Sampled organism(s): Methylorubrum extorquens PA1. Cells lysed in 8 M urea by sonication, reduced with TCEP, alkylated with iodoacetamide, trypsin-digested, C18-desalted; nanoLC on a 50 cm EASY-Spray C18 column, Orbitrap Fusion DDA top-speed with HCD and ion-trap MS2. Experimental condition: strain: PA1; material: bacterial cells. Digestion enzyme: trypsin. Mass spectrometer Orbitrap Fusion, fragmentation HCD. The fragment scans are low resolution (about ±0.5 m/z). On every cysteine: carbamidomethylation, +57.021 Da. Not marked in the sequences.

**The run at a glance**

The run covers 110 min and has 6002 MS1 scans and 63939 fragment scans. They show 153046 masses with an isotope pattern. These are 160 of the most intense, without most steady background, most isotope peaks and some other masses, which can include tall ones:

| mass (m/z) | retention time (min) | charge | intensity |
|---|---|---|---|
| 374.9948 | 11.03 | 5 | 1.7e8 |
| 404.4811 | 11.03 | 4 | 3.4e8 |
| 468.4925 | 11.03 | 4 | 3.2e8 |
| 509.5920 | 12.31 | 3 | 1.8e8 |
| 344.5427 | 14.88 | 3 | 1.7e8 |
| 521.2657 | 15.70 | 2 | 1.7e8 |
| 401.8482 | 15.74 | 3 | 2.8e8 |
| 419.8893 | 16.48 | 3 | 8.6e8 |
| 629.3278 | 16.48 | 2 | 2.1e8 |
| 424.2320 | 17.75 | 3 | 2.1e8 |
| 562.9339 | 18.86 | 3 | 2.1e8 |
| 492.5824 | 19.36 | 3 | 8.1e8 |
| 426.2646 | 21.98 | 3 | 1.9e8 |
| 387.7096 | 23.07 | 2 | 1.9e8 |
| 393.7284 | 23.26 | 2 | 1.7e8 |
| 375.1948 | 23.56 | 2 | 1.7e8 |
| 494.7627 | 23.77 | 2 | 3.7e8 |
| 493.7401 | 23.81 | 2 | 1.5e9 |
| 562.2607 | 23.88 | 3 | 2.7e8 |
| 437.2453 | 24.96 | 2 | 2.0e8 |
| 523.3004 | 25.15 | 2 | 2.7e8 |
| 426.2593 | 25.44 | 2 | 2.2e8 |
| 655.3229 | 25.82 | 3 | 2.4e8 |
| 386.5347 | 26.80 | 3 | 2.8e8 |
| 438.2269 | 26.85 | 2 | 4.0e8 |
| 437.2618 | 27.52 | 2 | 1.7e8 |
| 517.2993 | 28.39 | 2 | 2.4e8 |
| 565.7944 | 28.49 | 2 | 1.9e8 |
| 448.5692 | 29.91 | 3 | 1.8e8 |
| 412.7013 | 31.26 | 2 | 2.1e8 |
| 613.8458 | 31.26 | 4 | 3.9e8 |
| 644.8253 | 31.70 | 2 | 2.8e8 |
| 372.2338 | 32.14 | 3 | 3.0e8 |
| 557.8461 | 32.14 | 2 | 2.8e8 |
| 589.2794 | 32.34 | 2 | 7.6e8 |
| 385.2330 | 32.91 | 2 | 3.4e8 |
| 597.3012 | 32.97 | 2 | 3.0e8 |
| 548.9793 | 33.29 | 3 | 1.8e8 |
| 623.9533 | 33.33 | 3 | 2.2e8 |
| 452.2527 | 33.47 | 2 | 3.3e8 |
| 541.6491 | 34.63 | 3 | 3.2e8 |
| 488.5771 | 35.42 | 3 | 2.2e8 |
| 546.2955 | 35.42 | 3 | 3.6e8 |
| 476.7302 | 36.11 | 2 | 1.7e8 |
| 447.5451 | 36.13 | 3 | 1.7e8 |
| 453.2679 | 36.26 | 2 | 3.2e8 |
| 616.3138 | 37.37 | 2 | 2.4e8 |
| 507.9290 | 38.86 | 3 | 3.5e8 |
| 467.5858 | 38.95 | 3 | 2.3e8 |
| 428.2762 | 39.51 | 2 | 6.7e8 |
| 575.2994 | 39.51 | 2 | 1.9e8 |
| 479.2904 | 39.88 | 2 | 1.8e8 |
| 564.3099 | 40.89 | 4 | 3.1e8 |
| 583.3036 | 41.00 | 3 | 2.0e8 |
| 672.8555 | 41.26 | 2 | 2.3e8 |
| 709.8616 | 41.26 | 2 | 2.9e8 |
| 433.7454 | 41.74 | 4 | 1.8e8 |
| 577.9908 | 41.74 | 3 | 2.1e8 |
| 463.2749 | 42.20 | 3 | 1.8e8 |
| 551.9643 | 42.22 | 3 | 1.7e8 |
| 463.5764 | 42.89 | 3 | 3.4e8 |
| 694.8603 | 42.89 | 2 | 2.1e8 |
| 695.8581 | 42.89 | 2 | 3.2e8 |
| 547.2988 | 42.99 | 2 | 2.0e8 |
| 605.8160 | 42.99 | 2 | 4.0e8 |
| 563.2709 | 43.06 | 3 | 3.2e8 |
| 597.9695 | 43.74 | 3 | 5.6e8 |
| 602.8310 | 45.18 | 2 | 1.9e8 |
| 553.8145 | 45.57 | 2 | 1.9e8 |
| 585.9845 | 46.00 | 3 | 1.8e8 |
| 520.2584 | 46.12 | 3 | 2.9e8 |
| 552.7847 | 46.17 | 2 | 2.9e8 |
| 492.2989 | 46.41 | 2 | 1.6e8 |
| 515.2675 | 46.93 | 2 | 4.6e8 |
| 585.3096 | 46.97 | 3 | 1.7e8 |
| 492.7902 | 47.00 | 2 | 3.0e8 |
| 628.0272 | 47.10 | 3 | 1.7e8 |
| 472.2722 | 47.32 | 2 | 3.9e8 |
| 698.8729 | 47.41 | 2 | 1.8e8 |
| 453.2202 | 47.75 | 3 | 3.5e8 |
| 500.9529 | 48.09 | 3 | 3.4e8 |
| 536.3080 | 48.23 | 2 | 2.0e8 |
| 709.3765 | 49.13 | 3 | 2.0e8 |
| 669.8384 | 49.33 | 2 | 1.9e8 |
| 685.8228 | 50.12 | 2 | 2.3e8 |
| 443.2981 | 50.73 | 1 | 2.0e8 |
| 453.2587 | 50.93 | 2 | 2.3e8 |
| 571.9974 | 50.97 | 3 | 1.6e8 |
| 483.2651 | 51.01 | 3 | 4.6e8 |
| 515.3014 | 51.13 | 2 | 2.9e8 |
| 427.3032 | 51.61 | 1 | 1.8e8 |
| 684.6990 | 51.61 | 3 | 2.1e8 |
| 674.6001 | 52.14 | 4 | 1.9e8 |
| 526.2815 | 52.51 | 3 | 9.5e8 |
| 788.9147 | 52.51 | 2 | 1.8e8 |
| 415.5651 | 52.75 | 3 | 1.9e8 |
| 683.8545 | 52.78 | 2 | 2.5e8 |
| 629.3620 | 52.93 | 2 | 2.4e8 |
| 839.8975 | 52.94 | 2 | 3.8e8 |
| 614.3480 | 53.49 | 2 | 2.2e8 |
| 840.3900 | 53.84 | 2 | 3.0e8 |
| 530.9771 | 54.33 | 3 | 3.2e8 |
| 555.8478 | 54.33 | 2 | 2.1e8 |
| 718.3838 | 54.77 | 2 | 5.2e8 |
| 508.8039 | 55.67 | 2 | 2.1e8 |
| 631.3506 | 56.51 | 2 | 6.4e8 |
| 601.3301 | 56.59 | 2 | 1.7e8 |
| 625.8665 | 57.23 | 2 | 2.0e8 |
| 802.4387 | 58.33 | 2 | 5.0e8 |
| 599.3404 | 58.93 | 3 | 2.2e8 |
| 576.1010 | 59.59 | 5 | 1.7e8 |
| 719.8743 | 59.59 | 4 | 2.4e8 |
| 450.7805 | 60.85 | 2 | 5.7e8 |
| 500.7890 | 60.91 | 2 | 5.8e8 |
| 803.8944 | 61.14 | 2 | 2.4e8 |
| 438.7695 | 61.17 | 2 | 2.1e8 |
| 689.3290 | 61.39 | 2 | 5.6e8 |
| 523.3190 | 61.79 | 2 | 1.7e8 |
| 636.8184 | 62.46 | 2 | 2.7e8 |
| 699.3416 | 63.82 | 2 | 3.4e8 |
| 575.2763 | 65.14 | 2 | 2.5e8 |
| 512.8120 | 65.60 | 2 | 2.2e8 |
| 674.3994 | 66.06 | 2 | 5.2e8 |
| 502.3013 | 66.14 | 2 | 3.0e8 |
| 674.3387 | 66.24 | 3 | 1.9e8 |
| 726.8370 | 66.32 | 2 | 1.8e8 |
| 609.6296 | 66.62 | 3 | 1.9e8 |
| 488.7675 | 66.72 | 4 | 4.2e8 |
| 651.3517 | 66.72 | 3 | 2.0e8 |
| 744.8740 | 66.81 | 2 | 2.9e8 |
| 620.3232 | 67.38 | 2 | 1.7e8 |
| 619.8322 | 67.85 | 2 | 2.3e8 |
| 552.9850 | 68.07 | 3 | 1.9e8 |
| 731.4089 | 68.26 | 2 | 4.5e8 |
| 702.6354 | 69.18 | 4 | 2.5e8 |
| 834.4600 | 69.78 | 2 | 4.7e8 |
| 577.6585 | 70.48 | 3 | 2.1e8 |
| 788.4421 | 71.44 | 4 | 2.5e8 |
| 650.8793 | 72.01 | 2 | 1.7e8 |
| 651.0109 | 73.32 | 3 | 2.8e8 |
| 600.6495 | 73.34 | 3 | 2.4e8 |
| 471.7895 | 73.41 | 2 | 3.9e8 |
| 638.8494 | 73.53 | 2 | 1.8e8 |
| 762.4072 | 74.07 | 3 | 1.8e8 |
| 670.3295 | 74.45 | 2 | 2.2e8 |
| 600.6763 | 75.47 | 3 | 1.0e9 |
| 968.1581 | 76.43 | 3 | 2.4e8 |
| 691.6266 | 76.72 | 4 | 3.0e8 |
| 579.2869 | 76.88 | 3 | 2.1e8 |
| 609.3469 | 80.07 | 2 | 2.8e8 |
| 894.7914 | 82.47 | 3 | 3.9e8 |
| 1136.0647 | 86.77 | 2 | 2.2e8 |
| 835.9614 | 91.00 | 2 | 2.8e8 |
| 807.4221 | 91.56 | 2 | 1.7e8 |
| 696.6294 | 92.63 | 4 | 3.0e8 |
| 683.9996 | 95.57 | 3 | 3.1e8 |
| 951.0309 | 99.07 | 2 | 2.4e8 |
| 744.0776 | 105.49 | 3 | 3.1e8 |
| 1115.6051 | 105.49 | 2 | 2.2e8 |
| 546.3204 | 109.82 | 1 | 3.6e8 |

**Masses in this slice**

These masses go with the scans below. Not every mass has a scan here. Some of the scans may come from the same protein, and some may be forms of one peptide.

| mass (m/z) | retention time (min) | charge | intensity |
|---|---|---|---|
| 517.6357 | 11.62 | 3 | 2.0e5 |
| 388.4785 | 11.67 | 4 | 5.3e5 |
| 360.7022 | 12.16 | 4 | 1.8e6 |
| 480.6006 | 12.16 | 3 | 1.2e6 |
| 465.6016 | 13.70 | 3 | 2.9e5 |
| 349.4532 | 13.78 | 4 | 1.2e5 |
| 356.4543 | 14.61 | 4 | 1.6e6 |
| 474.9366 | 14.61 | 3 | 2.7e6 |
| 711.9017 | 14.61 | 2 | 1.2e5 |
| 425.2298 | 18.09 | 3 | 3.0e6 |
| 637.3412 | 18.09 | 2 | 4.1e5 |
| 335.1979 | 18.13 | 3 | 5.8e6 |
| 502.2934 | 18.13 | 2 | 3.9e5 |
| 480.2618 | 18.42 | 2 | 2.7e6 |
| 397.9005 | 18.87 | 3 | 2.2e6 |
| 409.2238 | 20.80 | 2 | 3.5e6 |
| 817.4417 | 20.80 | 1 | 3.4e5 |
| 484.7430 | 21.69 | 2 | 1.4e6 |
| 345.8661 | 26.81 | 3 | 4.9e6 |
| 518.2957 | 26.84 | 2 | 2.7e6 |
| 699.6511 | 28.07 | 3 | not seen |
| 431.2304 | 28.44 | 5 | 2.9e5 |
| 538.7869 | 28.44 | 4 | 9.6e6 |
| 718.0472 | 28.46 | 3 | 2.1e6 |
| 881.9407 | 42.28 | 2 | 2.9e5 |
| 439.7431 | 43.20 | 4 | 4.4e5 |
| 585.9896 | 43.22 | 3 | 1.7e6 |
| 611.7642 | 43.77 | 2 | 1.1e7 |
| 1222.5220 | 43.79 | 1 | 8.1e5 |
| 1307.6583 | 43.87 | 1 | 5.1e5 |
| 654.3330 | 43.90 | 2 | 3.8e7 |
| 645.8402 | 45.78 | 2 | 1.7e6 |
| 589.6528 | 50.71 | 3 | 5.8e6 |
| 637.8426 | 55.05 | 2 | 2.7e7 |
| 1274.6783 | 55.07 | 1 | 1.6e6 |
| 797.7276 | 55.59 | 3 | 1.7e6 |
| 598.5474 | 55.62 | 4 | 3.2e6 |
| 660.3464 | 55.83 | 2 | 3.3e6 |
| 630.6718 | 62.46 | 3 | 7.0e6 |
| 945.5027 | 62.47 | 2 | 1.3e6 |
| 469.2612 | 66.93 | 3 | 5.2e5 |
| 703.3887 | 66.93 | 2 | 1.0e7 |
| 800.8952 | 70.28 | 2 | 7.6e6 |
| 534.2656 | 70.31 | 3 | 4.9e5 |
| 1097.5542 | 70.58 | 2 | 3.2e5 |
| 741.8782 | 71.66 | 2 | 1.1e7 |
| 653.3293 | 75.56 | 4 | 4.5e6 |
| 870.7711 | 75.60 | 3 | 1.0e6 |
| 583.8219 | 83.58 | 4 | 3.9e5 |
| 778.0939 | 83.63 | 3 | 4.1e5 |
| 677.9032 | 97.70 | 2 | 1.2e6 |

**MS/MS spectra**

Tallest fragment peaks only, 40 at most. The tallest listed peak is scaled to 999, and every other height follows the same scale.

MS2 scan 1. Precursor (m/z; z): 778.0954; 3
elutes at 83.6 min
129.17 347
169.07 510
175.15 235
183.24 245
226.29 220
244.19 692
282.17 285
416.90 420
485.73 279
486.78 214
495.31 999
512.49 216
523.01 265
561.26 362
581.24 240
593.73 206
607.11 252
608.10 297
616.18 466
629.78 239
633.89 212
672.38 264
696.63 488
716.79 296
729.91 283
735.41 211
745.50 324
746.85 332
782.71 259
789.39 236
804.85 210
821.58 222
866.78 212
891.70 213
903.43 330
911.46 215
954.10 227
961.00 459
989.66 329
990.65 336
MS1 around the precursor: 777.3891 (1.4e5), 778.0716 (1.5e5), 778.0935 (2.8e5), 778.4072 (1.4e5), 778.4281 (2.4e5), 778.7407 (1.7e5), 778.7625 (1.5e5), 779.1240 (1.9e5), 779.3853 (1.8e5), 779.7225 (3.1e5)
Top candidate: SVKHDVSVPIPAIPAFLEAADR, high
Source protein: FAD-binding oxidoreductase (KEC54_00880, A0AAX3WFI2, Methylorubrum extorquens)
Matched peaks: {"169.07": "b2-H2O", "175.15": "y1", "495.31": "y9++", "561.26": "y5", "607.11": "b12-H2O++", "616.18": "b12++", "672.38": "b13++", "735.41": "b7-H2O", "821.58": "y7 or b16-NH3++", "989.66": "y9"}

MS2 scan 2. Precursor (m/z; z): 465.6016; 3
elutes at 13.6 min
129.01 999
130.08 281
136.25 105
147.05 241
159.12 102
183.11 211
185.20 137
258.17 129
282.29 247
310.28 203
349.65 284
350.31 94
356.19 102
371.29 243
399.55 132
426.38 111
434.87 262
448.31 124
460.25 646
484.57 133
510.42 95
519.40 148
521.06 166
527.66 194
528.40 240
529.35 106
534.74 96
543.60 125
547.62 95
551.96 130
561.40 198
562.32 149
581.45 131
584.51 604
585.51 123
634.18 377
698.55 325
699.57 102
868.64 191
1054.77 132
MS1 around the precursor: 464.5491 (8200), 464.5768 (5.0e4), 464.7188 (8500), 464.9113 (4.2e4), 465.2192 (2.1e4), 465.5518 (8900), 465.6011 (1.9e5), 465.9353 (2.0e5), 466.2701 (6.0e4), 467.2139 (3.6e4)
Top candidate: KVLSVAVHNHYK, very high
Source protein: ATP-dependent Clp protease ATP-binding subunit ClpX (clpX, A9W5F6, Methylorubrum extorquens)
Matched peaks: {"136.25": "imm. Y", "310.28": "y2", "349.65": "b7++", "399.55": "y6++", "434.87": "y7++", "484.57": "y8++", "510.42": "b5-NH3", "527.66": "b5", "543.60": "b10++", "561.40": "y4", "584.51": "y10++", "634.18": "y11++", "698.55": "y5", "699.57": "y5 iso1", "868.64": "y7", "1054.77": "y9"}

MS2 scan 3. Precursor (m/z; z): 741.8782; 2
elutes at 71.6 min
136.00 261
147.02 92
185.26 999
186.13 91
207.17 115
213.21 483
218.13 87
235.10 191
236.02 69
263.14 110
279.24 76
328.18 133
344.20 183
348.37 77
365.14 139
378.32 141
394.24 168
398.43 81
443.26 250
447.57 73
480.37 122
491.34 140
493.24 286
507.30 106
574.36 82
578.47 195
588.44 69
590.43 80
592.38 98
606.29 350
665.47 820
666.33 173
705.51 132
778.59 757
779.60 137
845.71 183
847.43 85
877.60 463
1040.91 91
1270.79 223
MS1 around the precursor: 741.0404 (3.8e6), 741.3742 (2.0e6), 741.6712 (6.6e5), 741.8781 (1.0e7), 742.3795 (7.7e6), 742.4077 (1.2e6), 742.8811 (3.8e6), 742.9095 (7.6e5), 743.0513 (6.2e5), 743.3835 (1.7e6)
Top candidate: VLDDYVIGQDFAK, very high
Source protein: ATP-dependent Clp protease ATP-binding subunit ClpX (clpX, A9W5F6, Methylorubrum extorquens)
Matched peaks: {"136.00": "imm. Y", "147.02": "y1", "185.26": "a2", "213.21": "b2", "218.13": "y2", "328.18": "b3", "348.37": "y3-NH3", "365.14": "y3", "443.26": "b4", "480.37": "y4", "578.47": "a5 or y10++", "588.44": "b5-H2O", "590.43": "y5-H2O", "606.29": "b5", "665.47": "y6", "666.33": "y6 iso1", "705.51": "b6", "778.59": "y7", "779.60": "y7 iso1", "877.60": "y8", "1270.79": "y11"}

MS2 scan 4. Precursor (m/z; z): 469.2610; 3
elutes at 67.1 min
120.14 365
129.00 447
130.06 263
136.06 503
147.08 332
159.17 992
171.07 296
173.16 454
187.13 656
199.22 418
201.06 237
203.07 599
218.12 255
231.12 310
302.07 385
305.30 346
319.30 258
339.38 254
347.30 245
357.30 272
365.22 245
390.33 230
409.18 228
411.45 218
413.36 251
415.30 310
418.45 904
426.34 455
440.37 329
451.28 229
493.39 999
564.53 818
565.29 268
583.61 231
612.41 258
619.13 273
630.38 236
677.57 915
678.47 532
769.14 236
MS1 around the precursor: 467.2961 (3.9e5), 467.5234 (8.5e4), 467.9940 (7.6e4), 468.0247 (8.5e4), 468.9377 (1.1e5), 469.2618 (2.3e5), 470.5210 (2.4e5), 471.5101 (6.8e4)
Top candidate: SVVEQSVLAGAFAK, very high
Source protein: DNA gyrase subunit B (gyrB, A0A2N9ARK0, Methylorubrum extorquens)
Matched peaks: {"120.14": "imm. F", "147.08": "y1", "159.17": "a2", "187.13": "b2", "218.12": "y2", "339.38": "y7++", "347.30": "y3-H2O", "365.22": "y3", "415.30": "b4", "493.39": "y5", "564.53": "y6", "612.41": "b6-H2O", "630.38": "b6 or b13++", "677.57": "y7", "678.47": "y7 iso1"}

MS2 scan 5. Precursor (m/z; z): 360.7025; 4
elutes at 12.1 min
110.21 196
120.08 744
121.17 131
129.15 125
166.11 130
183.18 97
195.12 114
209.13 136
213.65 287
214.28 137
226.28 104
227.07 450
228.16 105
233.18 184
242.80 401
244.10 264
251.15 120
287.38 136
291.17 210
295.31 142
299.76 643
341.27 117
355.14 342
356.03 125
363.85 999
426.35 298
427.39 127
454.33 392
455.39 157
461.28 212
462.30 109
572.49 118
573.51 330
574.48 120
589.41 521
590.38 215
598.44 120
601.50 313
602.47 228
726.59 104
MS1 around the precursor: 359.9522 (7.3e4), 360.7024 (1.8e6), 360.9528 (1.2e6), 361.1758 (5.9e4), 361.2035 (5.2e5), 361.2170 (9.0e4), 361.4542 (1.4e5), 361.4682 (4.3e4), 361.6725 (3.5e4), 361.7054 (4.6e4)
Top candidate: SRPLFIHGDRNK, very high
Source protein: ATP-dependent Clp protease ATP-binding subunit ClpX (clpX, A9W5F6, Methylorubrum extorquens)
Matched peaks: {"110.21": "imm. H", "120.08": "imm. F", "129.15": "y1-H2O", "226.28": "b2-H2O", "244.10": "b2", "295.31": "y5++", "341.27": "b3", "363.85": "y6++", "426.35": "b7++ or a4", "454.33": "b4", "455.39": "b4 iso1", "589.41": "y5", "601.50": "b5", "726.59": "y6"}

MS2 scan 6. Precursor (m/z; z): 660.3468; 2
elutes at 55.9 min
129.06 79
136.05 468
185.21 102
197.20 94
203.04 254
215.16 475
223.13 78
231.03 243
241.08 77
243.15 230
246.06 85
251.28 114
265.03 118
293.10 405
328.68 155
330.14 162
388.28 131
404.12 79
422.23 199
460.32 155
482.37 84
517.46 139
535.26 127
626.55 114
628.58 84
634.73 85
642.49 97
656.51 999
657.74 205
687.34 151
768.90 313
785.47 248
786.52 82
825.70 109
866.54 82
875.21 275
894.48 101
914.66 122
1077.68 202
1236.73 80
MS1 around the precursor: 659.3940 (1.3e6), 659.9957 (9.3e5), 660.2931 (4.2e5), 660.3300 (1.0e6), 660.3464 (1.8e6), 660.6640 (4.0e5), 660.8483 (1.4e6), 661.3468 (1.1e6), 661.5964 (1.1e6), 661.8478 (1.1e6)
Top candidate: EIYEEPVTLAR, very high
Source protein: DNA gyrase subunit B (gyrB, A0A2N9ARK0, Methylorubrum extorquens)
Matched peaks: {"136.05": "imm. Y", "215.16": "a2", "243.15": "b2", "246.06": "y2", "328.68": "y6++", "388.28": "b3-H2O", "460.32": "y4", "535.26": "b4", "656.51": "y6", "785.47": "y7", "786.52": "y7 iso1", "914.66": "y8", "1077.68": "y9"}

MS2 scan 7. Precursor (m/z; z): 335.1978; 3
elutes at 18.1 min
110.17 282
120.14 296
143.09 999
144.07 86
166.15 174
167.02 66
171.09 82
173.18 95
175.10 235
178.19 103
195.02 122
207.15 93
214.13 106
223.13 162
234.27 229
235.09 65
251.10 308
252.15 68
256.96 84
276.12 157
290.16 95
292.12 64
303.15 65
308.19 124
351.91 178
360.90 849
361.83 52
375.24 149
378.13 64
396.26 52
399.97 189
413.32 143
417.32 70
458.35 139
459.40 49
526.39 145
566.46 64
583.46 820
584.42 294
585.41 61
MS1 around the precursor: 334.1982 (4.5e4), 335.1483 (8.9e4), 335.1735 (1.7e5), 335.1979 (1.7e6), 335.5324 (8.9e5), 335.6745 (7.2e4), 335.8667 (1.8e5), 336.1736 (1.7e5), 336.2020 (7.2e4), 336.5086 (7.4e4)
Top candidate: GILHGLHTR, very high
Source protein: DNA gyrase subunit B (gyrB, A0A2N9ARK0, Methylorubrum extorquens)
Matched peaks: {"110.17": "imm. H", "143.09": "a2", "171.09": "b2", "175.10": "y1", "207.15": "y3++", "276.12": "y2", "292.12": "y5++", "360.90": "y6++", "396.26": "y3-NH3", "413.32": "y3", "417.32": "y7++", "526.39": "y4", "566.46": "y5-NH3", "583.46": "y5", "584.42": "y5 iso1"}

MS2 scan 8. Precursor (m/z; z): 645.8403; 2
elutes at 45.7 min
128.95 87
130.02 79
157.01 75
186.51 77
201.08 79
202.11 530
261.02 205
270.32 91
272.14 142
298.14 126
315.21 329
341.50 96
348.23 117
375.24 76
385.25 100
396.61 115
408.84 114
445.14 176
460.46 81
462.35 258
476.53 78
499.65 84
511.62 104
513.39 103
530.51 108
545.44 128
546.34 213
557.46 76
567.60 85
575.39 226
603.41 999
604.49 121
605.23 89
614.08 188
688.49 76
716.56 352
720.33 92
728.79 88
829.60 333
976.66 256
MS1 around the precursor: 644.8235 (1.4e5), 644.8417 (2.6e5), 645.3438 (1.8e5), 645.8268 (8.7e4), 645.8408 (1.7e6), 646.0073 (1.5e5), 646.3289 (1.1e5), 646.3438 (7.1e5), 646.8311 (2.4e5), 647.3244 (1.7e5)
Top candidate: SNIM[Oxidation]LIGPTGSGK, very high
Source protein: ATP-dependent Clp protease ATP-binding subunit ClpX (clpX, A9W5F6, Methylorubrum extorquens)
Matched peaks: {"202.11": "b2", "298.14": "b3-NH3", "315.21": "b3", "348.23": "y4", "445.14": "b4-NH3", "462.35": "b4", "545.44": "y11++", "546.34": "y6", "557.46": "b5-H2O", "575.39": "b5", "603.41": "y7", "604.49": "y7 iso1", "688.49": "b6", "716.56": "y8", "829.60": "y9", "976.66": "y10"}

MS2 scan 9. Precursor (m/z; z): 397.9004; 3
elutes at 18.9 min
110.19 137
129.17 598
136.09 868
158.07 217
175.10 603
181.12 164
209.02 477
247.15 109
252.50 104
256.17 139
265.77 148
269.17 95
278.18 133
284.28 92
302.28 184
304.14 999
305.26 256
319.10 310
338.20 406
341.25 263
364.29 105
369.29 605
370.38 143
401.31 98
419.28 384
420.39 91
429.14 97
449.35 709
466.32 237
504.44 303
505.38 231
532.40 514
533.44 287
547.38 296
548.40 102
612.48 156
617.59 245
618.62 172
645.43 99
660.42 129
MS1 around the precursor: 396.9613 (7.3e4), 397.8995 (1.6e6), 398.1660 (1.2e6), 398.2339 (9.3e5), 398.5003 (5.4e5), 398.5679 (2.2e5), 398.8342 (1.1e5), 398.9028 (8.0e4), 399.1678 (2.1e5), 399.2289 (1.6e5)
Top candidate: RVLYLKDER, very high
Source protein: DNA gyrase subunit B (gyrB, A0A2N9ARK0, Methylorubrum extorquens)
Matched peaks: {"129.17": "a1", "136.09": "imm. Y", "175.10": "y1", "256.17": "b2", "304.14": "y2", "341.25": "a3", "369.29": "b3", "370.38": "b3 iso1", "419.28": "y3", "420.39": "y3 iso1", "532.40": "b4", "547.38": "y4", "548.40": "y4 iso1", "645.43": "b5", "660.42": "y5"}

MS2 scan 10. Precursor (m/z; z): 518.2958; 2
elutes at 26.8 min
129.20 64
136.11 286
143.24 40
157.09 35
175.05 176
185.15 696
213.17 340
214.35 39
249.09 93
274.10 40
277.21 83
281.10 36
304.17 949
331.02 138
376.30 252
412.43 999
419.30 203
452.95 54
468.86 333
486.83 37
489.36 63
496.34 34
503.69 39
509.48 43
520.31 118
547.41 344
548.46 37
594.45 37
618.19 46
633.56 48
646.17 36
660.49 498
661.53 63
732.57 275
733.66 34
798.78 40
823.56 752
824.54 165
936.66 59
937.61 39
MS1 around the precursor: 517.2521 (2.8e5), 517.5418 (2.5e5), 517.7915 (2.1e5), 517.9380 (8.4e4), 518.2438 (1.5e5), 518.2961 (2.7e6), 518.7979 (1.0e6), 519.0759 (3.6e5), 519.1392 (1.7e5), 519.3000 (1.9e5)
Relative to scan 9, the neutral mass is about 156.10 Da lighter. Recurring here: scan 9's y1, y2, y3, y4 and y5. Moved by the same mass: scan 9's b3 to 213.17 (b2 here), b4 to 376.30 (b3 here), b5 to 489.36 (b4 here).
Top candidate: VLYLKDER, very high
Source protein: DNA gyrase subunit B (gyrB, A0A2N9ARK0, Methylorubrum extorquens)
Matched peaks: {"136.11": "imm. Y", "175.05": "y1", "185.15": "a2", "213.17": "b2", "304.17": "y2", "331.02": "y5++", "376.30": "b3", "412.43": "y6++", "419.30": "y3", "468.86": "y7++", "489.36": "b4", "509.48": "parent-H2O++", "547.41": "y4", "548.46": "y4 iso1", "660.49": "y5", "661.53": "y5 iso1", "732.57": "b6", "733.66": "b6 iso1", "823.56": "y6", "824.54": "y6 iso1", "936.66": "y7", "937.61": "y7 iso1"}

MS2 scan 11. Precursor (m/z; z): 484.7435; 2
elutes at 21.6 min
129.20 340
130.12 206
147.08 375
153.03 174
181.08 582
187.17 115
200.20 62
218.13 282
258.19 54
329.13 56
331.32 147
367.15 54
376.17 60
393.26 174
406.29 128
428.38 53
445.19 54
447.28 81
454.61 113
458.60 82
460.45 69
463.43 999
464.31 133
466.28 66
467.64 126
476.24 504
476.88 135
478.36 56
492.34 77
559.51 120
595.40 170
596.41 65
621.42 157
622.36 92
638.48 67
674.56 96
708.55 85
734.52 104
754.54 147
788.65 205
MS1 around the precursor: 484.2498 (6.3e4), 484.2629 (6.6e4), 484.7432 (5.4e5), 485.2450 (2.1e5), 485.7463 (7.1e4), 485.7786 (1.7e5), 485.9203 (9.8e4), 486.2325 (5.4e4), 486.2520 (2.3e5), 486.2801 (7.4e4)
Top candidate: [Carbamyl]-HNDVELAK, high
Source protein: ATP-dependent Clp protease ATP-binding subunit ClpX (clpX, A9W5F6, Methylorubrum extorquens)
Matched peaks: {"129.20": "y1-H2O", "147.08": "y1", "153.03": "a1", "181.08": "b1", "200.20": "y2-H2O", "218.13": "y2", "331.32": "y3", "393.26": "b3-NH3", "460.45": "y4", "476.24": "parent-H2O++", "492.34": "b4-NH3", "559.51": "y5", "621.42": "b5-NH3", "638.48": "b5", "674.56": "y6", "734.52": "b6-NH3", "788.65": "y7"}

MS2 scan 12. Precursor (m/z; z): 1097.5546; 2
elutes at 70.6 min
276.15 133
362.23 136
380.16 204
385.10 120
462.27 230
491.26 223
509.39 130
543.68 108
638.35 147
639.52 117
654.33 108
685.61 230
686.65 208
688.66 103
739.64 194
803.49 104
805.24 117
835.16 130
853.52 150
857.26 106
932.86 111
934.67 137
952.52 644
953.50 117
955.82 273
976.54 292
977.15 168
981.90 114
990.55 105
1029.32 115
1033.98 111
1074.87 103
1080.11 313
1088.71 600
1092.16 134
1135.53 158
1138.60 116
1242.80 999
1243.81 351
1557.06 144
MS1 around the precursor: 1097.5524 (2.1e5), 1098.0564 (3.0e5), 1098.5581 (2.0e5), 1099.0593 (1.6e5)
Top candidate: ELHEETNVPADAVTLLGETR, very high
Source protein: RNA pyrophosphohydrolase (rppH, B7L2B6, Methylorubrum extorquens)
Matched peaks: {"276.15": "y2", "362.23": "b3-H2O", "380.16": "b3", "462.27": "y4", "491.26": "b4-H2O", "509.39": "b4", "638.35": "b5", "688.66": "y6", "739.64": "b6", "853.52": "b7", "934.67": "b8-H2O", "952.52": "b8", "953.50": "b8 iso1", "976.54": "y18++", "1074.87": "y10", "1088.71": "parent-H2O++", "1242.80": "y12", "1243.81": "y12 iso1", "1557.06": "y15"}

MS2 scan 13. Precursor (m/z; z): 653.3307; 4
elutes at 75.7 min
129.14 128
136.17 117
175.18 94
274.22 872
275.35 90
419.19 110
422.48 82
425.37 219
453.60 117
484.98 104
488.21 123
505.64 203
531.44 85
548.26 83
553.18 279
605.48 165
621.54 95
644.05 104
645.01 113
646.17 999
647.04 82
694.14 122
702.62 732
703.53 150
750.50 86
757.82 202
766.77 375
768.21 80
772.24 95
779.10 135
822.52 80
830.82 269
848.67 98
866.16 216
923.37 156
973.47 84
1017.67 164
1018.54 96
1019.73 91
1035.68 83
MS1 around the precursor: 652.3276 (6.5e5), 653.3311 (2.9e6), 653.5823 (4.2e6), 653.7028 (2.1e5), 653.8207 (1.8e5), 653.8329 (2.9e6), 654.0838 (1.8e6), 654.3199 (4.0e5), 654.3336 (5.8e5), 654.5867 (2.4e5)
Top candidate: YKGLGEMTAQQLWETTLDRDVR, high
Source protein: DNA gyrase subunit B (gyrB, A0A2N9ARK0, Methylorubrum extorquens)
Matched peaks: {"136.17": "imm. Y", "175.18": "y1", "274.22": "y2", "646.17": "y10++", "702.62": "y11++", "766.77": "y12++", "830.82": "y13++", "866.16": "y14++"}

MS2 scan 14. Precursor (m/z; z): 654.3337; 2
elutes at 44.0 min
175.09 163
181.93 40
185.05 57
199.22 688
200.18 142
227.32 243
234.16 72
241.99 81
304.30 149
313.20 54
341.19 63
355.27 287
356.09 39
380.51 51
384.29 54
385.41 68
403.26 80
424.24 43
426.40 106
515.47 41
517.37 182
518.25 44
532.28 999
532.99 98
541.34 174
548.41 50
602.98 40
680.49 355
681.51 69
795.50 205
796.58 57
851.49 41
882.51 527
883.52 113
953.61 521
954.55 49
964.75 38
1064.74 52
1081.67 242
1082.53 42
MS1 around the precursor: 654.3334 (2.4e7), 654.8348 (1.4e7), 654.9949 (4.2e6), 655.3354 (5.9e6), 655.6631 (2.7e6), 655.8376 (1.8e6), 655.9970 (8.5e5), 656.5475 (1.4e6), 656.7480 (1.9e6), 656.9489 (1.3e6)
Top candidate: LLQASDYNVER, very high
Source protein: ATP-dependent Clp protease ATP-binding subunit ClpX (clpX, A9W5F6, Methylorubrum extorquens)
Matched peaks: {"175.09": "y1", "199.22": "a2", "227.32": "b2", "304.30": "y2", "355.27": "b3", "356.09": "b3 iso1", "385.41": "y3-H2O", "403.26": "y3", "426.40": "b4", "517.37": "y4", "518.25": "y4 iso1", "532.28": "y9-H2O++", "541.34": "y9++", "680.49": "y5", "681.51": "y5 iso1", "795.50": "y6", "796.58": "y6 iso1", "882.51": "y7", "883.52": "y7 iso1", "953.61": "y8", "954.55": "y8 iso1", "1081.67": "y9", "1082.53": "y9 iso1"}

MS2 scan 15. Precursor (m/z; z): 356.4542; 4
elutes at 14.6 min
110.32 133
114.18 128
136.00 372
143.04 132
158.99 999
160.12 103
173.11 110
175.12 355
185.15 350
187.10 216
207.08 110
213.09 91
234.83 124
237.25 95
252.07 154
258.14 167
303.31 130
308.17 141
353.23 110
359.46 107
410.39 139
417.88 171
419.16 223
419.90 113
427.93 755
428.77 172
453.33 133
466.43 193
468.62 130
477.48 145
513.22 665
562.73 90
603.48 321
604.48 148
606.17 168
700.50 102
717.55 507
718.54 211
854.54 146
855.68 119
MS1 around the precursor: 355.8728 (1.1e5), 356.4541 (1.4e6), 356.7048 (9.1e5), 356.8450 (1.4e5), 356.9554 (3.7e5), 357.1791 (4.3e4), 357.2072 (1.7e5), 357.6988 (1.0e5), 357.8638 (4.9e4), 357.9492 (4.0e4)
Top candidate: VLSVAVHNHYKR, very high
Source protein: ATP-dependent Clp protease ATP-binding subunit ClpX (clpX, A9W5F6, Methylorubrum extorquens)
Matched peaks: {"110.32": "imm. H", "136.00": "imm. Y", "175.12": "y1", "185.15": "a2", "303.31": "y2", "359.46": "y5++", "427.93": "y6++", "466.43": "y3", "477.48": "y7++", "513.22": "y8++", "562.73": "y9++", "603.48": "y4", "604.48": "y4 iso1", "606.17": "y10++", "700.50": "y5-NH3", "717.55": "y5", "718.54": "y5 iso1", "854.54": "y6"}

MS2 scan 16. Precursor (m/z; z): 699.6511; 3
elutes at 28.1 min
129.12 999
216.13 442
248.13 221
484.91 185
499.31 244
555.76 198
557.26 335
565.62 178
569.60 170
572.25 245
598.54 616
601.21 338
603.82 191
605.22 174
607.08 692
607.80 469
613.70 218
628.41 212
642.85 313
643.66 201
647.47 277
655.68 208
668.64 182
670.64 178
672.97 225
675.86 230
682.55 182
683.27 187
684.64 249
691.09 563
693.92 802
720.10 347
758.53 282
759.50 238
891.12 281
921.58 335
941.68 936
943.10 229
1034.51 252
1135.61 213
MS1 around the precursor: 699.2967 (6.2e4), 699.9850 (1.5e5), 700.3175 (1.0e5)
Top candidate: SKTGGNDSKSTLYCSFCGK, high
Source protein: ATP-dependent Clp protease ATP-binding subunit ClpX (clpX, A9W5F6, Methylorubrum extorquens)
Matched peaks: {"216.13": "b2 or b5++", "598.54": "y5", "628.41": "y17+++", "670.64": "b13++", "675.86": "y11++", "693.92": "parent-H2O+++", "758.53": "y6", "891.12": "y16++", "921.58": "y7", "941.68": "y17++", "1034.51": "y8", "1135.61": "y9"}

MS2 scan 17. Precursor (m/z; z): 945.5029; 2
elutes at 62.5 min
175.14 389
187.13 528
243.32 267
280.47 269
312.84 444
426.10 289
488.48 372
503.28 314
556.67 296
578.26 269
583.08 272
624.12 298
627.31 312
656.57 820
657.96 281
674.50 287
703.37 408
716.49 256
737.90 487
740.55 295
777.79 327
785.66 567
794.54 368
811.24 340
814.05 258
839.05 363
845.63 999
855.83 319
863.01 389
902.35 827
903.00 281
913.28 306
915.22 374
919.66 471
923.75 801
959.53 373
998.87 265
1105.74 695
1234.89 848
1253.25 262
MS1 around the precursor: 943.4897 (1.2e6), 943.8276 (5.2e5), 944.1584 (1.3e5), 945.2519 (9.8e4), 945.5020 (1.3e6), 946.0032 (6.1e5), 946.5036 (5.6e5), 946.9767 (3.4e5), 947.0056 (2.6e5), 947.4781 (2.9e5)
Against scan 6, this peptide measures about 570.31 Da heavier. Recurring here: scan 6's y6 and y7. Shifted by that mass: scan 6's b4 to 1105.74 (b9 here).
Top candidate: AETLREIYEEPVTLAR, high
Source protein: DNA gyrase subunit B (gyrB, A0A2N9ARK0, Methylorubrum extorquens)
Matched peaks: {"175.14": "y1", "656.57": "y6", "785.66": "y7", "814.05": "b14-H2O++", "845.63": "y14++", "1105.74": "b9", "1234.89": "b10"}

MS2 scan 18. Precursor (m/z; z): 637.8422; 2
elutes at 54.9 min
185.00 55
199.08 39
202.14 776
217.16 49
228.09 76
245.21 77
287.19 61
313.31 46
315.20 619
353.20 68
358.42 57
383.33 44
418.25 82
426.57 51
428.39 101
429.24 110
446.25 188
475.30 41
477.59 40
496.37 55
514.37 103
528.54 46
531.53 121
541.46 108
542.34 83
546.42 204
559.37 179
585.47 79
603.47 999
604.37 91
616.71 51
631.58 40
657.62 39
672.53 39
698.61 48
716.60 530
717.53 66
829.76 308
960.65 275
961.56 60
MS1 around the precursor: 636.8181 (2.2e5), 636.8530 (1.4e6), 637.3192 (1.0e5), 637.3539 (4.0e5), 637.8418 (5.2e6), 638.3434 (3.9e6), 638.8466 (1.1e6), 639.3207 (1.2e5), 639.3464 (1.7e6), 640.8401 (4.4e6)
Against scan 8, the neutral mass is about 16.00 Da lighter. Shared peaks include scan 8's b2, b3, y6, y7, y8 and y9. Shifted by that mass: scan 8's b4 to 446.25, b5 to 559.37, b6 to 672.53, y10 to 960.65.
Top candidate: SNIMLIGPTGSGK, very high
Source protein: ATP-dependent Clp protease ATP-binding subunit ClpX (clpX, A9W5F6, Methylorubrum extorquens)
Matched peaks: {"185.00": "b2-NH3", "202.14": "b2", "287.19": "a3", "315.20": "b3", "418.25": "a4", "428.39": "b4-H2O", "429.24": "b4-NH3", "446.25": "b4", "531.53": "a5", "541.46": "b5-H2O", "546.42": "y6", "559.37": "b5", "603.47": "y7", "604.37": "y7 iso1", "672.53": "b6", "698.61": "y8-H2O", "716.60": "y8", "717.53": "y8 iso1", "829.76": "y9", "960.65": "y10", "961.56": "y10 iso1"}

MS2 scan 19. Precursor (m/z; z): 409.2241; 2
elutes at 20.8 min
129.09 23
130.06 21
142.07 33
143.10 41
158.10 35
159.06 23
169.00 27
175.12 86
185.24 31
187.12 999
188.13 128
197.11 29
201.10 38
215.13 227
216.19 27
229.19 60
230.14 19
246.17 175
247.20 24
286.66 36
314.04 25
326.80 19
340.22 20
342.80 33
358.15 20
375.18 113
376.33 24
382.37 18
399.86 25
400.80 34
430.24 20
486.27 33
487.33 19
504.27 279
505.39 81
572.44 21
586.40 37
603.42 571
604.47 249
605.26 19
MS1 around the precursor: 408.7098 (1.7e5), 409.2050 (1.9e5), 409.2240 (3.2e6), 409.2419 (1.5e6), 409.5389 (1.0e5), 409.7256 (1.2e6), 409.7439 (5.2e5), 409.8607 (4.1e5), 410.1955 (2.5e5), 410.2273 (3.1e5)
Top candidate: TLVEEAR, very high
Source protein: DNA gyrase subunit B (gyrB, A0A2N9ARK0, Methylorubrum extorquens)
Matched peaks: {"158.10": "y1-NH3", "175.12": "y1", "187.12": "a2", "197.11": "b2-H2O", "215.13": "b2", "229.19": "y2-NH3", "246.17": "y2", "358.15": "y3-NH3", "375.18": "y3", "376.33": "y3 iso1", "486.27": "y4-H2O", "504.27": "y4", "505.39": "y4 iso1", "603.42": "y5", "604.47": "y5 iso1"}

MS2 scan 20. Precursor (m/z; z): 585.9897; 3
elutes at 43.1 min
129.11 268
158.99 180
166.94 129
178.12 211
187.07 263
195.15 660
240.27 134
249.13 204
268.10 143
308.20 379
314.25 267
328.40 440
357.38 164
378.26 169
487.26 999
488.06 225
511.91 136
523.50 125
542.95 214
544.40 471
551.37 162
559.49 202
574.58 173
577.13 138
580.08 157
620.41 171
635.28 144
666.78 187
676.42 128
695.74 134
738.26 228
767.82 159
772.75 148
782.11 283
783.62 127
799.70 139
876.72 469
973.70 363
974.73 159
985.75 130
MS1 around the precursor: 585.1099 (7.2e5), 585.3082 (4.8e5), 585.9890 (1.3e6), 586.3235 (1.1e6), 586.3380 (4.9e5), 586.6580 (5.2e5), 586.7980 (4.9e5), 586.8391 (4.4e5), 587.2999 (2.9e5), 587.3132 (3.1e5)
Top candidate: GHLYIAQPPLYKAER, high
Source protein: DNA gyrase subunit B (gyrB, A0A2N9ARK0, Methylorubrum extorquens)
Matched peaks: {"195.15": "b2", "308.20": "b3", "328.40": "b6++", "357.38": "y3-H2O", "487.26": "y8++", "551.37": "y9++", "772.75": "y13-H2O++", "783.62": "b7", "876.72": "y7", "973.70": "y8", "974.73": "y8 iso1"}

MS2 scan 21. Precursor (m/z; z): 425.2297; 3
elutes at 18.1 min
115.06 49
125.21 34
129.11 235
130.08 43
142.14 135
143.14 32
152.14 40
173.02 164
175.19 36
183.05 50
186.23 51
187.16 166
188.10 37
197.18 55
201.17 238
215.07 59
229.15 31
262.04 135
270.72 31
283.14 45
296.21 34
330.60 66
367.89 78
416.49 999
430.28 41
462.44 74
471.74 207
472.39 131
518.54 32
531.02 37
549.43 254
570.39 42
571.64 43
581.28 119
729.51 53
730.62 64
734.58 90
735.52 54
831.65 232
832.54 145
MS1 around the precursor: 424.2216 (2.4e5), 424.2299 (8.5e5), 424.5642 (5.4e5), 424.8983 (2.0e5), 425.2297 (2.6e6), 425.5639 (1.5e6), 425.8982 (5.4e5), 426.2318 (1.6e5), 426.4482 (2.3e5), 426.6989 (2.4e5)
Top candidate: LTVEPGKSAESR, very high
Source protein: Uncharacterized protein (KEC54_10290, A0AAX3WKG7, Methylorubrum extorquens)
Matched peaks: {"175.19": "y1", "367.89": "y7++", "416.49": "y8++", "462.44": "y4", "549.43": "y5", "581.28": "y11++", "734.58": "y7", "735.52": "y7 iso1", "831.65": "y8", "832.54": "y8 iso1"}

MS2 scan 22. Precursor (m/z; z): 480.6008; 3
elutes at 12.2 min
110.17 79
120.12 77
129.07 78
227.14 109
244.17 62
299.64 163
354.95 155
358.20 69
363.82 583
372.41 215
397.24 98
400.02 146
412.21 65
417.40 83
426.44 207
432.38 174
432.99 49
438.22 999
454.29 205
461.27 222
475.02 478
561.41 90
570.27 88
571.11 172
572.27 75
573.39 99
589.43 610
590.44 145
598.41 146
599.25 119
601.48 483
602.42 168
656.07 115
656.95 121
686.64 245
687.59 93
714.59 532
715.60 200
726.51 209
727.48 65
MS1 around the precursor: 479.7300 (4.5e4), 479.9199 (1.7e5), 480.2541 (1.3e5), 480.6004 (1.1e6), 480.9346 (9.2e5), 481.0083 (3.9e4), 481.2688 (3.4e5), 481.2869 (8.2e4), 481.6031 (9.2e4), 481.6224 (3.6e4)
Same neutral mass as scan 5, at another charge and at about the same time. The peaks in common include scan 5's b4, b5, y5, y6 and y6++.
Top candidate: SRPLFIHGDRNK, very high
Source protein: ATP-dependent Clp protease ATP-binding subunit ClpX (clpX, A9W5F6, Methylorubrum extorquens)
Matched peaks: {"110.17": "imm. H", "120.12": "imm. F", "354.95": "y6-H2O++", "363.82": "y6++", "417.40": "y3", "454.29": "b4", "475.02": "parent-H2O+++", "589.43": "y5", "601.48": "b5", "602.42": "b5 iso1", "714.59": "b6", "715.60": "b6 iso1", "726.51": "y6", "727.48": "y6 iso1"}

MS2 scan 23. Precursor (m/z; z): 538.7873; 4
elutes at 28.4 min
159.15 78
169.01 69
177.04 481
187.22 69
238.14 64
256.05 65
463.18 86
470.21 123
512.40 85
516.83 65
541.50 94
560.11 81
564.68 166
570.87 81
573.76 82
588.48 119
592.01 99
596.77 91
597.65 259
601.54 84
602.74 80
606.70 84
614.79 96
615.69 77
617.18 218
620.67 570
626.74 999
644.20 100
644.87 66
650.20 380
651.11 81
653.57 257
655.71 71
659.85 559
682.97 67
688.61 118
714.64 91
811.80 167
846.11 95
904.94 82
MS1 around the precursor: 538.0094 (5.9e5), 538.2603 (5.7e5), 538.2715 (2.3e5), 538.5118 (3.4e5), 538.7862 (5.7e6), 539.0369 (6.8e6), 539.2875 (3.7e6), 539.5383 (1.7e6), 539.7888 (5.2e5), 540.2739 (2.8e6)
Top candidate: SRPLFIHGDRNKEAPASVSA, high
Source protein: ATP-dependent Clp protease ATP-binding subunit ClpX (clpX, A9W5F6, Methylorubrum extorquens)
Matched peaks: {"159.15": "y2-H2O", "177.04": "y2", "541.50": "b14+++", "597.65": "b16+++", "601.54": "b5", "626.74": "b17+++", "659.85": "b18+++", "688.61": "b19+++", "714.64": "b6", "811.80": "b14++"}

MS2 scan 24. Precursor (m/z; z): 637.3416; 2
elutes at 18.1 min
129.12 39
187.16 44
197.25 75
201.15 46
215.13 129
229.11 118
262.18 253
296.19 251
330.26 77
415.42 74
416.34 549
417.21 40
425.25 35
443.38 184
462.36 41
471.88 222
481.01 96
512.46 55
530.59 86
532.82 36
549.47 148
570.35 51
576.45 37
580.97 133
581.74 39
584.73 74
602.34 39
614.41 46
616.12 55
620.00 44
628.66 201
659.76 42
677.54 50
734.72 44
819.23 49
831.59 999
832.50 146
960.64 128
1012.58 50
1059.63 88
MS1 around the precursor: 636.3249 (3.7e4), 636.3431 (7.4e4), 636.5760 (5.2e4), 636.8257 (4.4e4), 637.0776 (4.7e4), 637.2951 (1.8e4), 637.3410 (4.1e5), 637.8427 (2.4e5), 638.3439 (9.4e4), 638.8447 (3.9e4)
Same neutral mass as scan 21, at another charge and at about the same time. Shared peaks include that scan's y4, y5, y8, y8++ and y11++.
Top candidate: LTVEPGKSAESR, very high
Source protein: Uncharacterized protein (KEC54_10290, A0AAX3WKG7, Methylorubrum extorquens)
Matched peaks: {"187.16": "a2", "197.25": "b2-H2O", "215.13": "b2", "262.18": "y2", "296.19": "b3-H2O", "415.42": "a4", "416.34": "y8++", "425.25": "b4-H2O", "443.38": "b4", "462.36": "y4", "471.88": "y9-H2O++", "481.01": "y9++", "512.46": "a5", "530.59": "y10++", "549.47": "y5", "580.97": "y11++", "628.66": "parent-H2O++", "677.54": "y6", "831.59": "y8", "832.50": "y8 iso1", "960.64": "y9", "1012.58": "b10", "1059.63": "y10"}

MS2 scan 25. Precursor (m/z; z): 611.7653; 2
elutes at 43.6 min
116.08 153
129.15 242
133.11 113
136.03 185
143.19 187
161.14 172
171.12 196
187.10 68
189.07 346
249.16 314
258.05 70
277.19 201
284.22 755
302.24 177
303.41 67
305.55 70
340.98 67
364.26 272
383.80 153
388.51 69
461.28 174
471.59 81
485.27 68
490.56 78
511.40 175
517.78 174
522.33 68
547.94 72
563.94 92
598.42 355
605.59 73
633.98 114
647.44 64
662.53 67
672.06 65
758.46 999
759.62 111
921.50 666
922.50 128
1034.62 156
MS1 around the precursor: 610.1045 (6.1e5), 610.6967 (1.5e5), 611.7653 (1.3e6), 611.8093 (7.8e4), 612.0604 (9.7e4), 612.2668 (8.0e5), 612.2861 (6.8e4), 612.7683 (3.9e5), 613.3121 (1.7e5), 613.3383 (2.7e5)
Compared with scan 16, the neutral mass is about 874.42 Da lighter. Shared peaks include scan 16's y5, y6, y7 and y8.
Top candidate: STLYCSFCGK, very high
Source protein: ATP-dependent Clp protease ATP-binding subunit ClpX (clpX, A9W5F6, Methylorubrum extorquens)
Matched peaks: {"129.15": "y1-H2O", "161.14": "a2", "171.12": "b2-H2O", "187.10": "y2-NH3", "189.07": "b2", "284.22": "b3-H2O", "302.24": "b3", "364.26": "y3", "461.28": "y7++", "511.40": "y4", "517.78": "y8++", "598.42": "y5", "758.46": "y6", "759.62": "y6 iso1", "921.50": "y7", "922.50": "y7 iso1", "1034.62": "y8"}

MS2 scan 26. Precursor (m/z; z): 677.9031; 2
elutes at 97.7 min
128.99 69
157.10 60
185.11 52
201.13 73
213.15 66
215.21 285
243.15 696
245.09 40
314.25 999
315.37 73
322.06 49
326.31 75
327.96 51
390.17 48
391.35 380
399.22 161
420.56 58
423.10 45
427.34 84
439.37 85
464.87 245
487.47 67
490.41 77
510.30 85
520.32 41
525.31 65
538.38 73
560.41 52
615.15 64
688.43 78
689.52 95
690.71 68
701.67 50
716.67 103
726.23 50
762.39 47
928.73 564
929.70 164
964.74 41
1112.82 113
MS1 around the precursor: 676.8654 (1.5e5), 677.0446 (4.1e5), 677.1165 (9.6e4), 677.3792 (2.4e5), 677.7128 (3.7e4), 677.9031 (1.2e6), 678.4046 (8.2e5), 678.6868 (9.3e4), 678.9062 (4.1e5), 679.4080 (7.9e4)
Top candidate: LEALPDLIVPFK, very high
Source protein: RNA pyrophosphohydrolase (rppH, B7L2B6, Methylorubrum extorquens)
Matched peaks: {"215.21": "a2", "243.15": "b2", "314.25": "b3", "391.35": "y3", "399.22": "a4", "427.34": "b4", "464.87": "y8++", "490.41": "y4", "716.67": "y6", "928.73": "y8", "929.70": "y8 iso1", "964.74": "b9", "1112.82": "y10"}

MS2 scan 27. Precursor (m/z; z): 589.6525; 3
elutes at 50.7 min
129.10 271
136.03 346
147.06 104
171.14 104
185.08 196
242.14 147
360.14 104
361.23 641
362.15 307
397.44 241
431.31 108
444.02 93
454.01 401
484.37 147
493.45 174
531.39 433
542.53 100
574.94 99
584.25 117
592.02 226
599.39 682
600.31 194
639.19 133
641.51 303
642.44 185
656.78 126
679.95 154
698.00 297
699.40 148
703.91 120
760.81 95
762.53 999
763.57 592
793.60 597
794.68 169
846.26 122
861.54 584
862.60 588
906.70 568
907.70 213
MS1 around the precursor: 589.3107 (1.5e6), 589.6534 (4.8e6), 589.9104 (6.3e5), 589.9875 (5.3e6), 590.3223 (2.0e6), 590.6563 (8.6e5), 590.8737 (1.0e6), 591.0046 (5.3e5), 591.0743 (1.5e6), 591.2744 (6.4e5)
Top candidate: RVLDDYVIGQDFAKK, very high
Source protein: ATP-dependent Clp protease ATP-binding subunit ClpX (clpX, A9W5F6, Methylorubrum extorquens)
Matched peaks: {"136.03": "imm. Y", "397.44": "y7++", "431.31": "b7++", "454.01": "y8++", "484.37": "b4", "493.45": "y4", "599.39": "b5", "600.31": "b5 iso1", "762.53": "b6", "763.57": "b6 iso1", "793.60": "y7", "794.68": "y7 iso1", "861.54": "b7", "906.70": "y8", "907.70": "y8 iso1"}

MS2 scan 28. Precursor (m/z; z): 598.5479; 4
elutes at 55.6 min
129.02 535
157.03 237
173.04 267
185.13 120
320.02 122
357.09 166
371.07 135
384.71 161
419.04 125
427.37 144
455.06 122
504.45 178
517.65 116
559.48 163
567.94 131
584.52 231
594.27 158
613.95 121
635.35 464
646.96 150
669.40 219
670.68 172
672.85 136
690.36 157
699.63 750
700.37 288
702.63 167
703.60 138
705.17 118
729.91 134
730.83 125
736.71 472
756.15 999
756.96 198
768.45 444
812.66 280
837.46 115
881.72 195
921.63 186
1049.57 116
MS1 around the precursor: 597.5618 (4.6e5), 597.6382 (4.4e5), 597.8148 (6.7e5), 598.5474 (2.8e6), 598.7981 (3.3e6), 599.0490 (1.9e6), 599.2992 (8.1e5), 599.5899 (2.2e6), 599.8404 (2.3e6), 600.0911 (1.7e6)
Top candidate: ALKPDGGELLEERLDYDQKDS, high
Source protein: Uncharacterized protein (KEC54_10290, A0AAX3WKG7, Methylorubrum extorquens)
Matched peaks: {"157.03": "b3++ or a2", "185.13": "b2", "384.71": "b8++", "504.45": "y12+++", "594.27": "parent-H2O++++", "690.36": "y11-H2O++", "699.63": "y11++", "705.17": "b13++", "736.71": "y19+++", "756.15": "y12++", "768.45": "b8", "812.66": "y13++"}

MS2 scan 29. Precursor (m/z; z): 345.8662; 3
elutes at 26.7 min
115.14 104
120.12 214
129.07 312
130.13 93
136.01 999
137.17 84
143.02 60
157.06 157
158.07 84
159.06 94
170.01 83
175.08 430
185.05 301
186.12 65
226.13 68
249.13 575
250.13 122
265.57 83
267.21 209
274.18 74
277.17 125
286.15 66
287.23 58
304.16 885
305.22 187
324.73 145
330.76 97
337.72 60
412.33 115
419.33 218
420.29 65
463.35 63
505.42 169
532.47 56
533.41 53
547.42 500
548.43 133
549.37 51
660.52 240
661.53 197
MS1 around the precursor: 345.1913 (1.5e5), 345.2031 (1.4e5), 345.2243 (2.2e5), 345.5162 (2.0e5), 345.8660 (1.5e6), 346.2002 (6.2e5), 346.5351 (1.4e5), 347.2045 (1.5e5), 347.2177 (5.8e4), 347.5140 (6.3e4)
The same neutral mass as scan 10, at another charge and at about the same time. The peaks in common include scan 10's y1, y2, y3, y4, y5, y5++ and y6++.
Top candidate: VLYLKDER, very high
Source protein: DNA gyrase subunit B (gyrB, A0A2N9ARK0, Methylorubrum extorquens)
Matched peaks: {"136.01": "imm. Y", "175.08": "y1", "274.18": "y4++", "304.16": "y2", "330.76": "y5++", "412.33": "y6++", "419.33": "y3", "420.29": "y3 iso1", "547.42": "y4", "548.43": "y4 iso1", "660.52": "y5"}

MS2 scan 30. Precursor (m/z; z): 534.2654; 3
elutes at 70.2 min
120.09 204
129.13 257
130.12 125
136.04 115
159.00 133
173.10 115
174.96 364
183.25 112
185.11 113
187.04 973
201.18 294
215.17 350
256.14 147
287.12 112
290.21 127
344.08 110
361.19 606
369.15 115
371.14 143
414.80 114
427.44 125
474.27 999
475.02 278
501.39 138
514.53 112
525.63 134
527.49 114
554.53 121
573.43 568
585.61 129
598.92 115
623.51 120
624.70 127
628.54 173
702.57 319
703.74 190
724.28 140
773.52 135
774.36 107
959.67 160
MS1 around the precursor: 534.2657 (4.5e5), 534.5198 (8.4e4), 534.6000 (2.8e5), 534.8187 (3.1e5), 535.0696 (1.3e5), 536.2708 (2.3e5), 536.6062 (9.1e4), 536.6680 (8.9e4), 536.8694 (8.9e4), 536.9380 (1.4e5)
Top candidate: DVAENLGEAEVLADR, very high
Source protein: DNA gyrase subunit B (gyrB, A0A2N9ARK0, Methylorubrum extorquens)
Matched peaks: {"174.96": "y1", "187.04": "a2", "215.17": "b2", "290.21": "y2", "361.19": "y3", "414.80": "b8++", "474.27": "y4", "573.43": "y5", "702.57": "y6", "703.74": "y6 iso1", "773.52": "y7", "959.67": "y9"}

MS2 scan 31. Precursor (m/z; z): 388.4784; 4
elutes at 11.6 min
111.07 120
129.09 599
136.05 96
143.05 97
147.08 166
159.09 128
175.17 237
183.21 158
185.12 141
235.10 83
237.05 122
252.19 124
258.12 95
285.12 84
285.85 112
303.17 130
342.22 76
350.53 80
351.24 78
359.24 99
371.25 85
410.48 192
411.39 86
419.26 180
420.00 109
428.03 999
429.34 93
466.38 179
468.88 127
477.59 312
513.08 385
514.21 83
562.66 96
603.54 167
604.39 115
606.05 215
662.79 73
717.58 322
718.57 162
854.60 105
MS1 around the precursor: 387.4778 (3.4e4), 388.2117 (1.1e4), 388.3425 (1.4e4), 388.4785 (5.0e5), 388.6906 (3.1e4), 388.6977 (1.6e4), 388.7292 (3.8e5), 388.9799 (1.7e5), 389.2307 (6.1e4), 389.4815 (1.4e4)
Compared with scan 15, the neutral mass is about 128.10 Da heavier. Shared peaks include scan 15's y5, y5++, y6, y6++, y7++, y8++, y9++ and y10++.
Top candidate: KVLSVAVHNHYKR, very high
Source protein: ATP-dependent Clp protease ATP-binding subunit ClpX (clpX, A9W5F6, Methylorubrum extorquens)
Matched peaks: {"136.05": "imm. Y", "175.17": "y1", "285.85": "y6+++", "303.17": "y2", "342.22": "y8+++", "359.24": "y5++", "428.03": "y6++", "466.38": "y3", "477.59": "y7++", "513.08": "y8++", "562.66": "y9++", "603.54": "y4", "606.05": "y10++", "662.79": "y11++", "717.58": "y5", "718.57": "y5 iso1", "854.60": "y6"}

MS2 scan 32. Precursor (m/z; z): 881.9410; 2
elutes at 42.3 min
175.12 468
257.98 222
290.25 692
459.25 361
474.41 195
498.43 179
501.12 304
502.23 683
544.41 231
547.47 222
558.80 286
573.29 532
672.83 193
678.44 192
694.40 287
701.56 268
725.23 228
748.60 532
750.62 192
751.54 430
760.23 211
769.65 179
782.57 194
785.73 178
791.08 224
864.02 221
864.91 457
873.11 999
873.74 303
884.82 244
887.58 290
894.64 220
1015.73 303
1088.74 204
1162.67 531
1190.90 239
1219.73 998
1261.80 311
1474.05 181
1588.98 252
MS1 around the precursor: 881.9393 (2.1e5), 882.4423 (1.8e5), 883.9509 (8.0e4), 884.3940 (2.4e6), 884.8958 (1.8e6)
Top candidate: GKGTSIGFGASVQAPDDR, very high
Source protein: ATP-dependent Clp protease ATP-binding subunit ClpX (clpX, A9W5F6, Methylorubrum extorquens)
Matched peaks: {"175.12": "y1", "290.25": "y2", "502.23": "y4", "544.41": "b6", "573.29": "y5", "701.56": "y6", "748.60": "b8", "782.57": "y7-H2O", "873.11": "parent-H2O++", "887.58": "y8", "1015.73": "y10", "1162.67": "y11", "1190.90": "b13", "1219.73": "y12", "1261.80": "b14", "1474.05": "b16", "1588.98": "b17"}

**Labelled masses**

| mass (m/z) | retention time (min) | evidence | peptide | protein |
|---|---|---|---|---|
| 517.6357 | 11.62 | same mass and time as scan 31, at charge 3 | KVLSVAVHNHYKR | clpX |
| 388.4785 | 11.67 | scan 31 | KVLSVAVHNHYKR | clpX |
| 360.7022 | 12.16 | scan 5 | SRPLFIHGDRNK | clpX |
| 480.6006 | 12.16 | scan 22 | SRPLFIHGDRNK | clpX |
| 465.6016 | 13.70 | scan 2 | KVLSVAVHNHYK | clpX |
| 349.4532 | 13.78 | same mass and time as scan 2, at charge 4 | KVLSVAVHNHYK | clpX |
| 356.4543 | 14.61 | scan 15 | VLSVAVHNHYKR | clpX |
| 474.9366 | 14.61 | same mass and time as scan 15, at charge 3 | VLSVAVHNHYKR | clpX |
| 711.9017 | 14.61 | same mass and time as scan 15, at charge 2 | VLSVAVHNHYKR | clpX |
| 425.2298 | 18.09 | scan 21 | LTVEPGKSAESR | Uncharacterized protein (A0AAX3WKG7) |
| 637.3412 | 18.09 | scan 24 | LTVEPGKSAESR | Uncharacterized protein (A0AAX3WKG7) |
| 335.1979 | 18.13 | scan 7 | GILHGLHTR | gyrB |
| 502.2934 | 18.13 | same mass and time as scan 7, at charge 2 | GILHGLHTR | gyrB |
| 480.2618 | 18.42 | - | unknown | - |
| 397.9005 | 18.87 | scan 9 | RVLYLKDER | gyrB |
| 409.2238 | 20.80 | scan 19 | TLVEEAR | gyrB |
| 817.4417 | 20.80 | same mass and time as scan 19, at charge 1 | TLVEEAR | gyrB |
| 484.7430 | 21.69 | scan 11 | [Carbamyl]-HNDVELAK | clpX |
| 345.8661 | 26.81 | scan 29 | VLYLKDER | gyrB |
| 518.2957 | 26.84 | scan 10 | VLYLKDER | gyrB |
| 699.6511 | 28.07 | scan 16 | SKTGGNDSKSTLYCSFCGK | clpX |
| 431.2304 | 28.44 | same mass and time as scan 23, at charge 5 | SRPLFIHGDRNKEAPASVSA | clpX |
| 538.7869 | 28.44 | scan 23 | SRPLFIHGDRNKEAPASVSA | clpX |
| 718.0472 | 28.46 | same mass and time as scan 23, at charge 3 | SRPLFIHGDRNKEAPASVSA | clpX |
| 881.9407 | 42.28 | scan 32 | GKGTSIGFGASVQAPDDR | clpX |
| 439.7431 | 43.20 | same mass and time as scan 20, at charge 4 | GHLYIAQPPLYKAER | gyrB |
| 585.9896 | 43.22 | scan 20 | GHLYIAQPPLYKAER | gyrB |
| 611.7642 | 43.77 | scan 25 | STLYCSFCGK | clpX |
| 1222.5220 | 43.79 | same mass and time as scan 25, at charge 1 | STLYCSFCGK | clpX |
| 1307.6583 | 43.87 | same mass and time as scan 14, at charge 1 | LLQASDYNVER | clpX |
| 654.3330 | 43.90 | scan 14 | LLQASDYNVER | clpX |
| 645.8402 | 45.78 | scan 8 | SNIM[Oxidation]LIGPTGSGK | clpX |
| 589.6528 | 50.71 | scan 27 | RVLDDYVIGQDFAKK | clpX |
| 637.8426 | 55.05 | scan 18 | SNIMLIGPTGSGK | clpX |
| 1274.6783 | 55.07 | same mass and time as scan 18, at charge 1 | SNIMLIGPTGSGK | clpX |
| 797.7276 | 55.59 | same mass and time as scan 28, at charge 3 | ALKPDGGELLEERLDYDQKDS | Uncharacterized protein (A0AAX3WKG7) |
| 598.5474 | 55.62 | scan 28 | ALKPDGGELLEERLDYDQKDS | Uncharacterized protein (A0AAX3WKG7) |
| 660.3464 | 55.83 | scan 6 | EIYEEPVTLAR | gyrB |
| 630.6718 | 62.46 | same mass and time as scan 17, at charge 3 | AETLREIYEEPVTLAR | gyrB |
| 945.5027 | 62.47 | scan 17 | AETLREIYEEPVTLAR | gyrB |
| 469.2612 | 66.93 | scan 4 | SVVEQSVLAGAFAK | gyrB |
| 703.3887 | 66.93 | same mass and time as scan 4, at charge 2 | SVVEQSVLAGAFAK | gyrB |
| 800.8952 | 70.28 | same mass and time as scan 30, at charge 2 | DVAENLGEAEVLADR | gyrB |
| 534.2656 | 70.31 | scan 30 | DVAENLGEAEVLADR | gyrB |
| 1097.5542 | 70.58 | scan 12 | ELHEETNVPADAVTLLGETR | rppH |
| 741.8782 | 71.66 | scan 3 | VLDDYVIGQDFAK | clpX |
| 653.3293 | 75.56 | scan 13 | YKGLGEMTAQQLWETTLDRDVR | gyrB |
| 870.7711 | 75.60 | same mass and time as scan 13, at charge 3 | YKGLGEMTAQQLWETTLDRDVR | gyrB |
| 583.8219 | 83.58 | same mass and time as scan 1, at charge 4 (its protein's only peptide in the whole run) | SVKHDVSVPIPAIPAFLEAADR | FAD-binding oxidoreductase (A0AAX3WFI2) (rests on one peptide) |
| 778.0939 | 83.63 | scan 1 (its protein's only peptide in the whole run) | SVKHDVSVPIPAIPAFLEAADR | FAD-binding oxidoreductase (A0AAX3WFI2) (rests on one peptide) |
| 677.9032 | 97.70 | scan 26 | LEALPDLIVPFK | rppH |

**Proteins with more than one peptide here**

- Scans 2, 3, 5, 8, 11, 14, 15, 16, 18, 22, 23, 25, 27, 31 and 32: 13 peptides of ATP-dependent Clp protease ATP-binding subunit ClpX (clpX, A9W5F6, Methylorubrum extorquens). These scans cover residues 2-20, 71-97, 104-124, 164-174, 261-278 and 404-423 of its 423 residues.
- Scans 4, 6, 7, 9, 10, 13, 17, 19, 20, 29 and 30: 10 peptides of DNA gyrase subunit B (gyrB, A0A2N9ARK0, Methylorubrum extorquens). These scans cover residues 542-556, 559-567, 598-604, 608-616, 620-648, 705-720 and 750-771 of its 815 residues.
- Scans 12 and 26: 2 peptides of RNA pyrophosphohydrolase (rppH, B7L2B6, Methylorubrum extorquens). These scans cover residues 74-93 and 154-165 of its 195 residues.
- Scans 21, 24 and 28: 2 peptides of Uncharacterized protein (KEC54_10290, A0AAX3WKG7, Methylorubrum extorquens). These scans cover residues 97-108 and 229-249 of its 249 residues.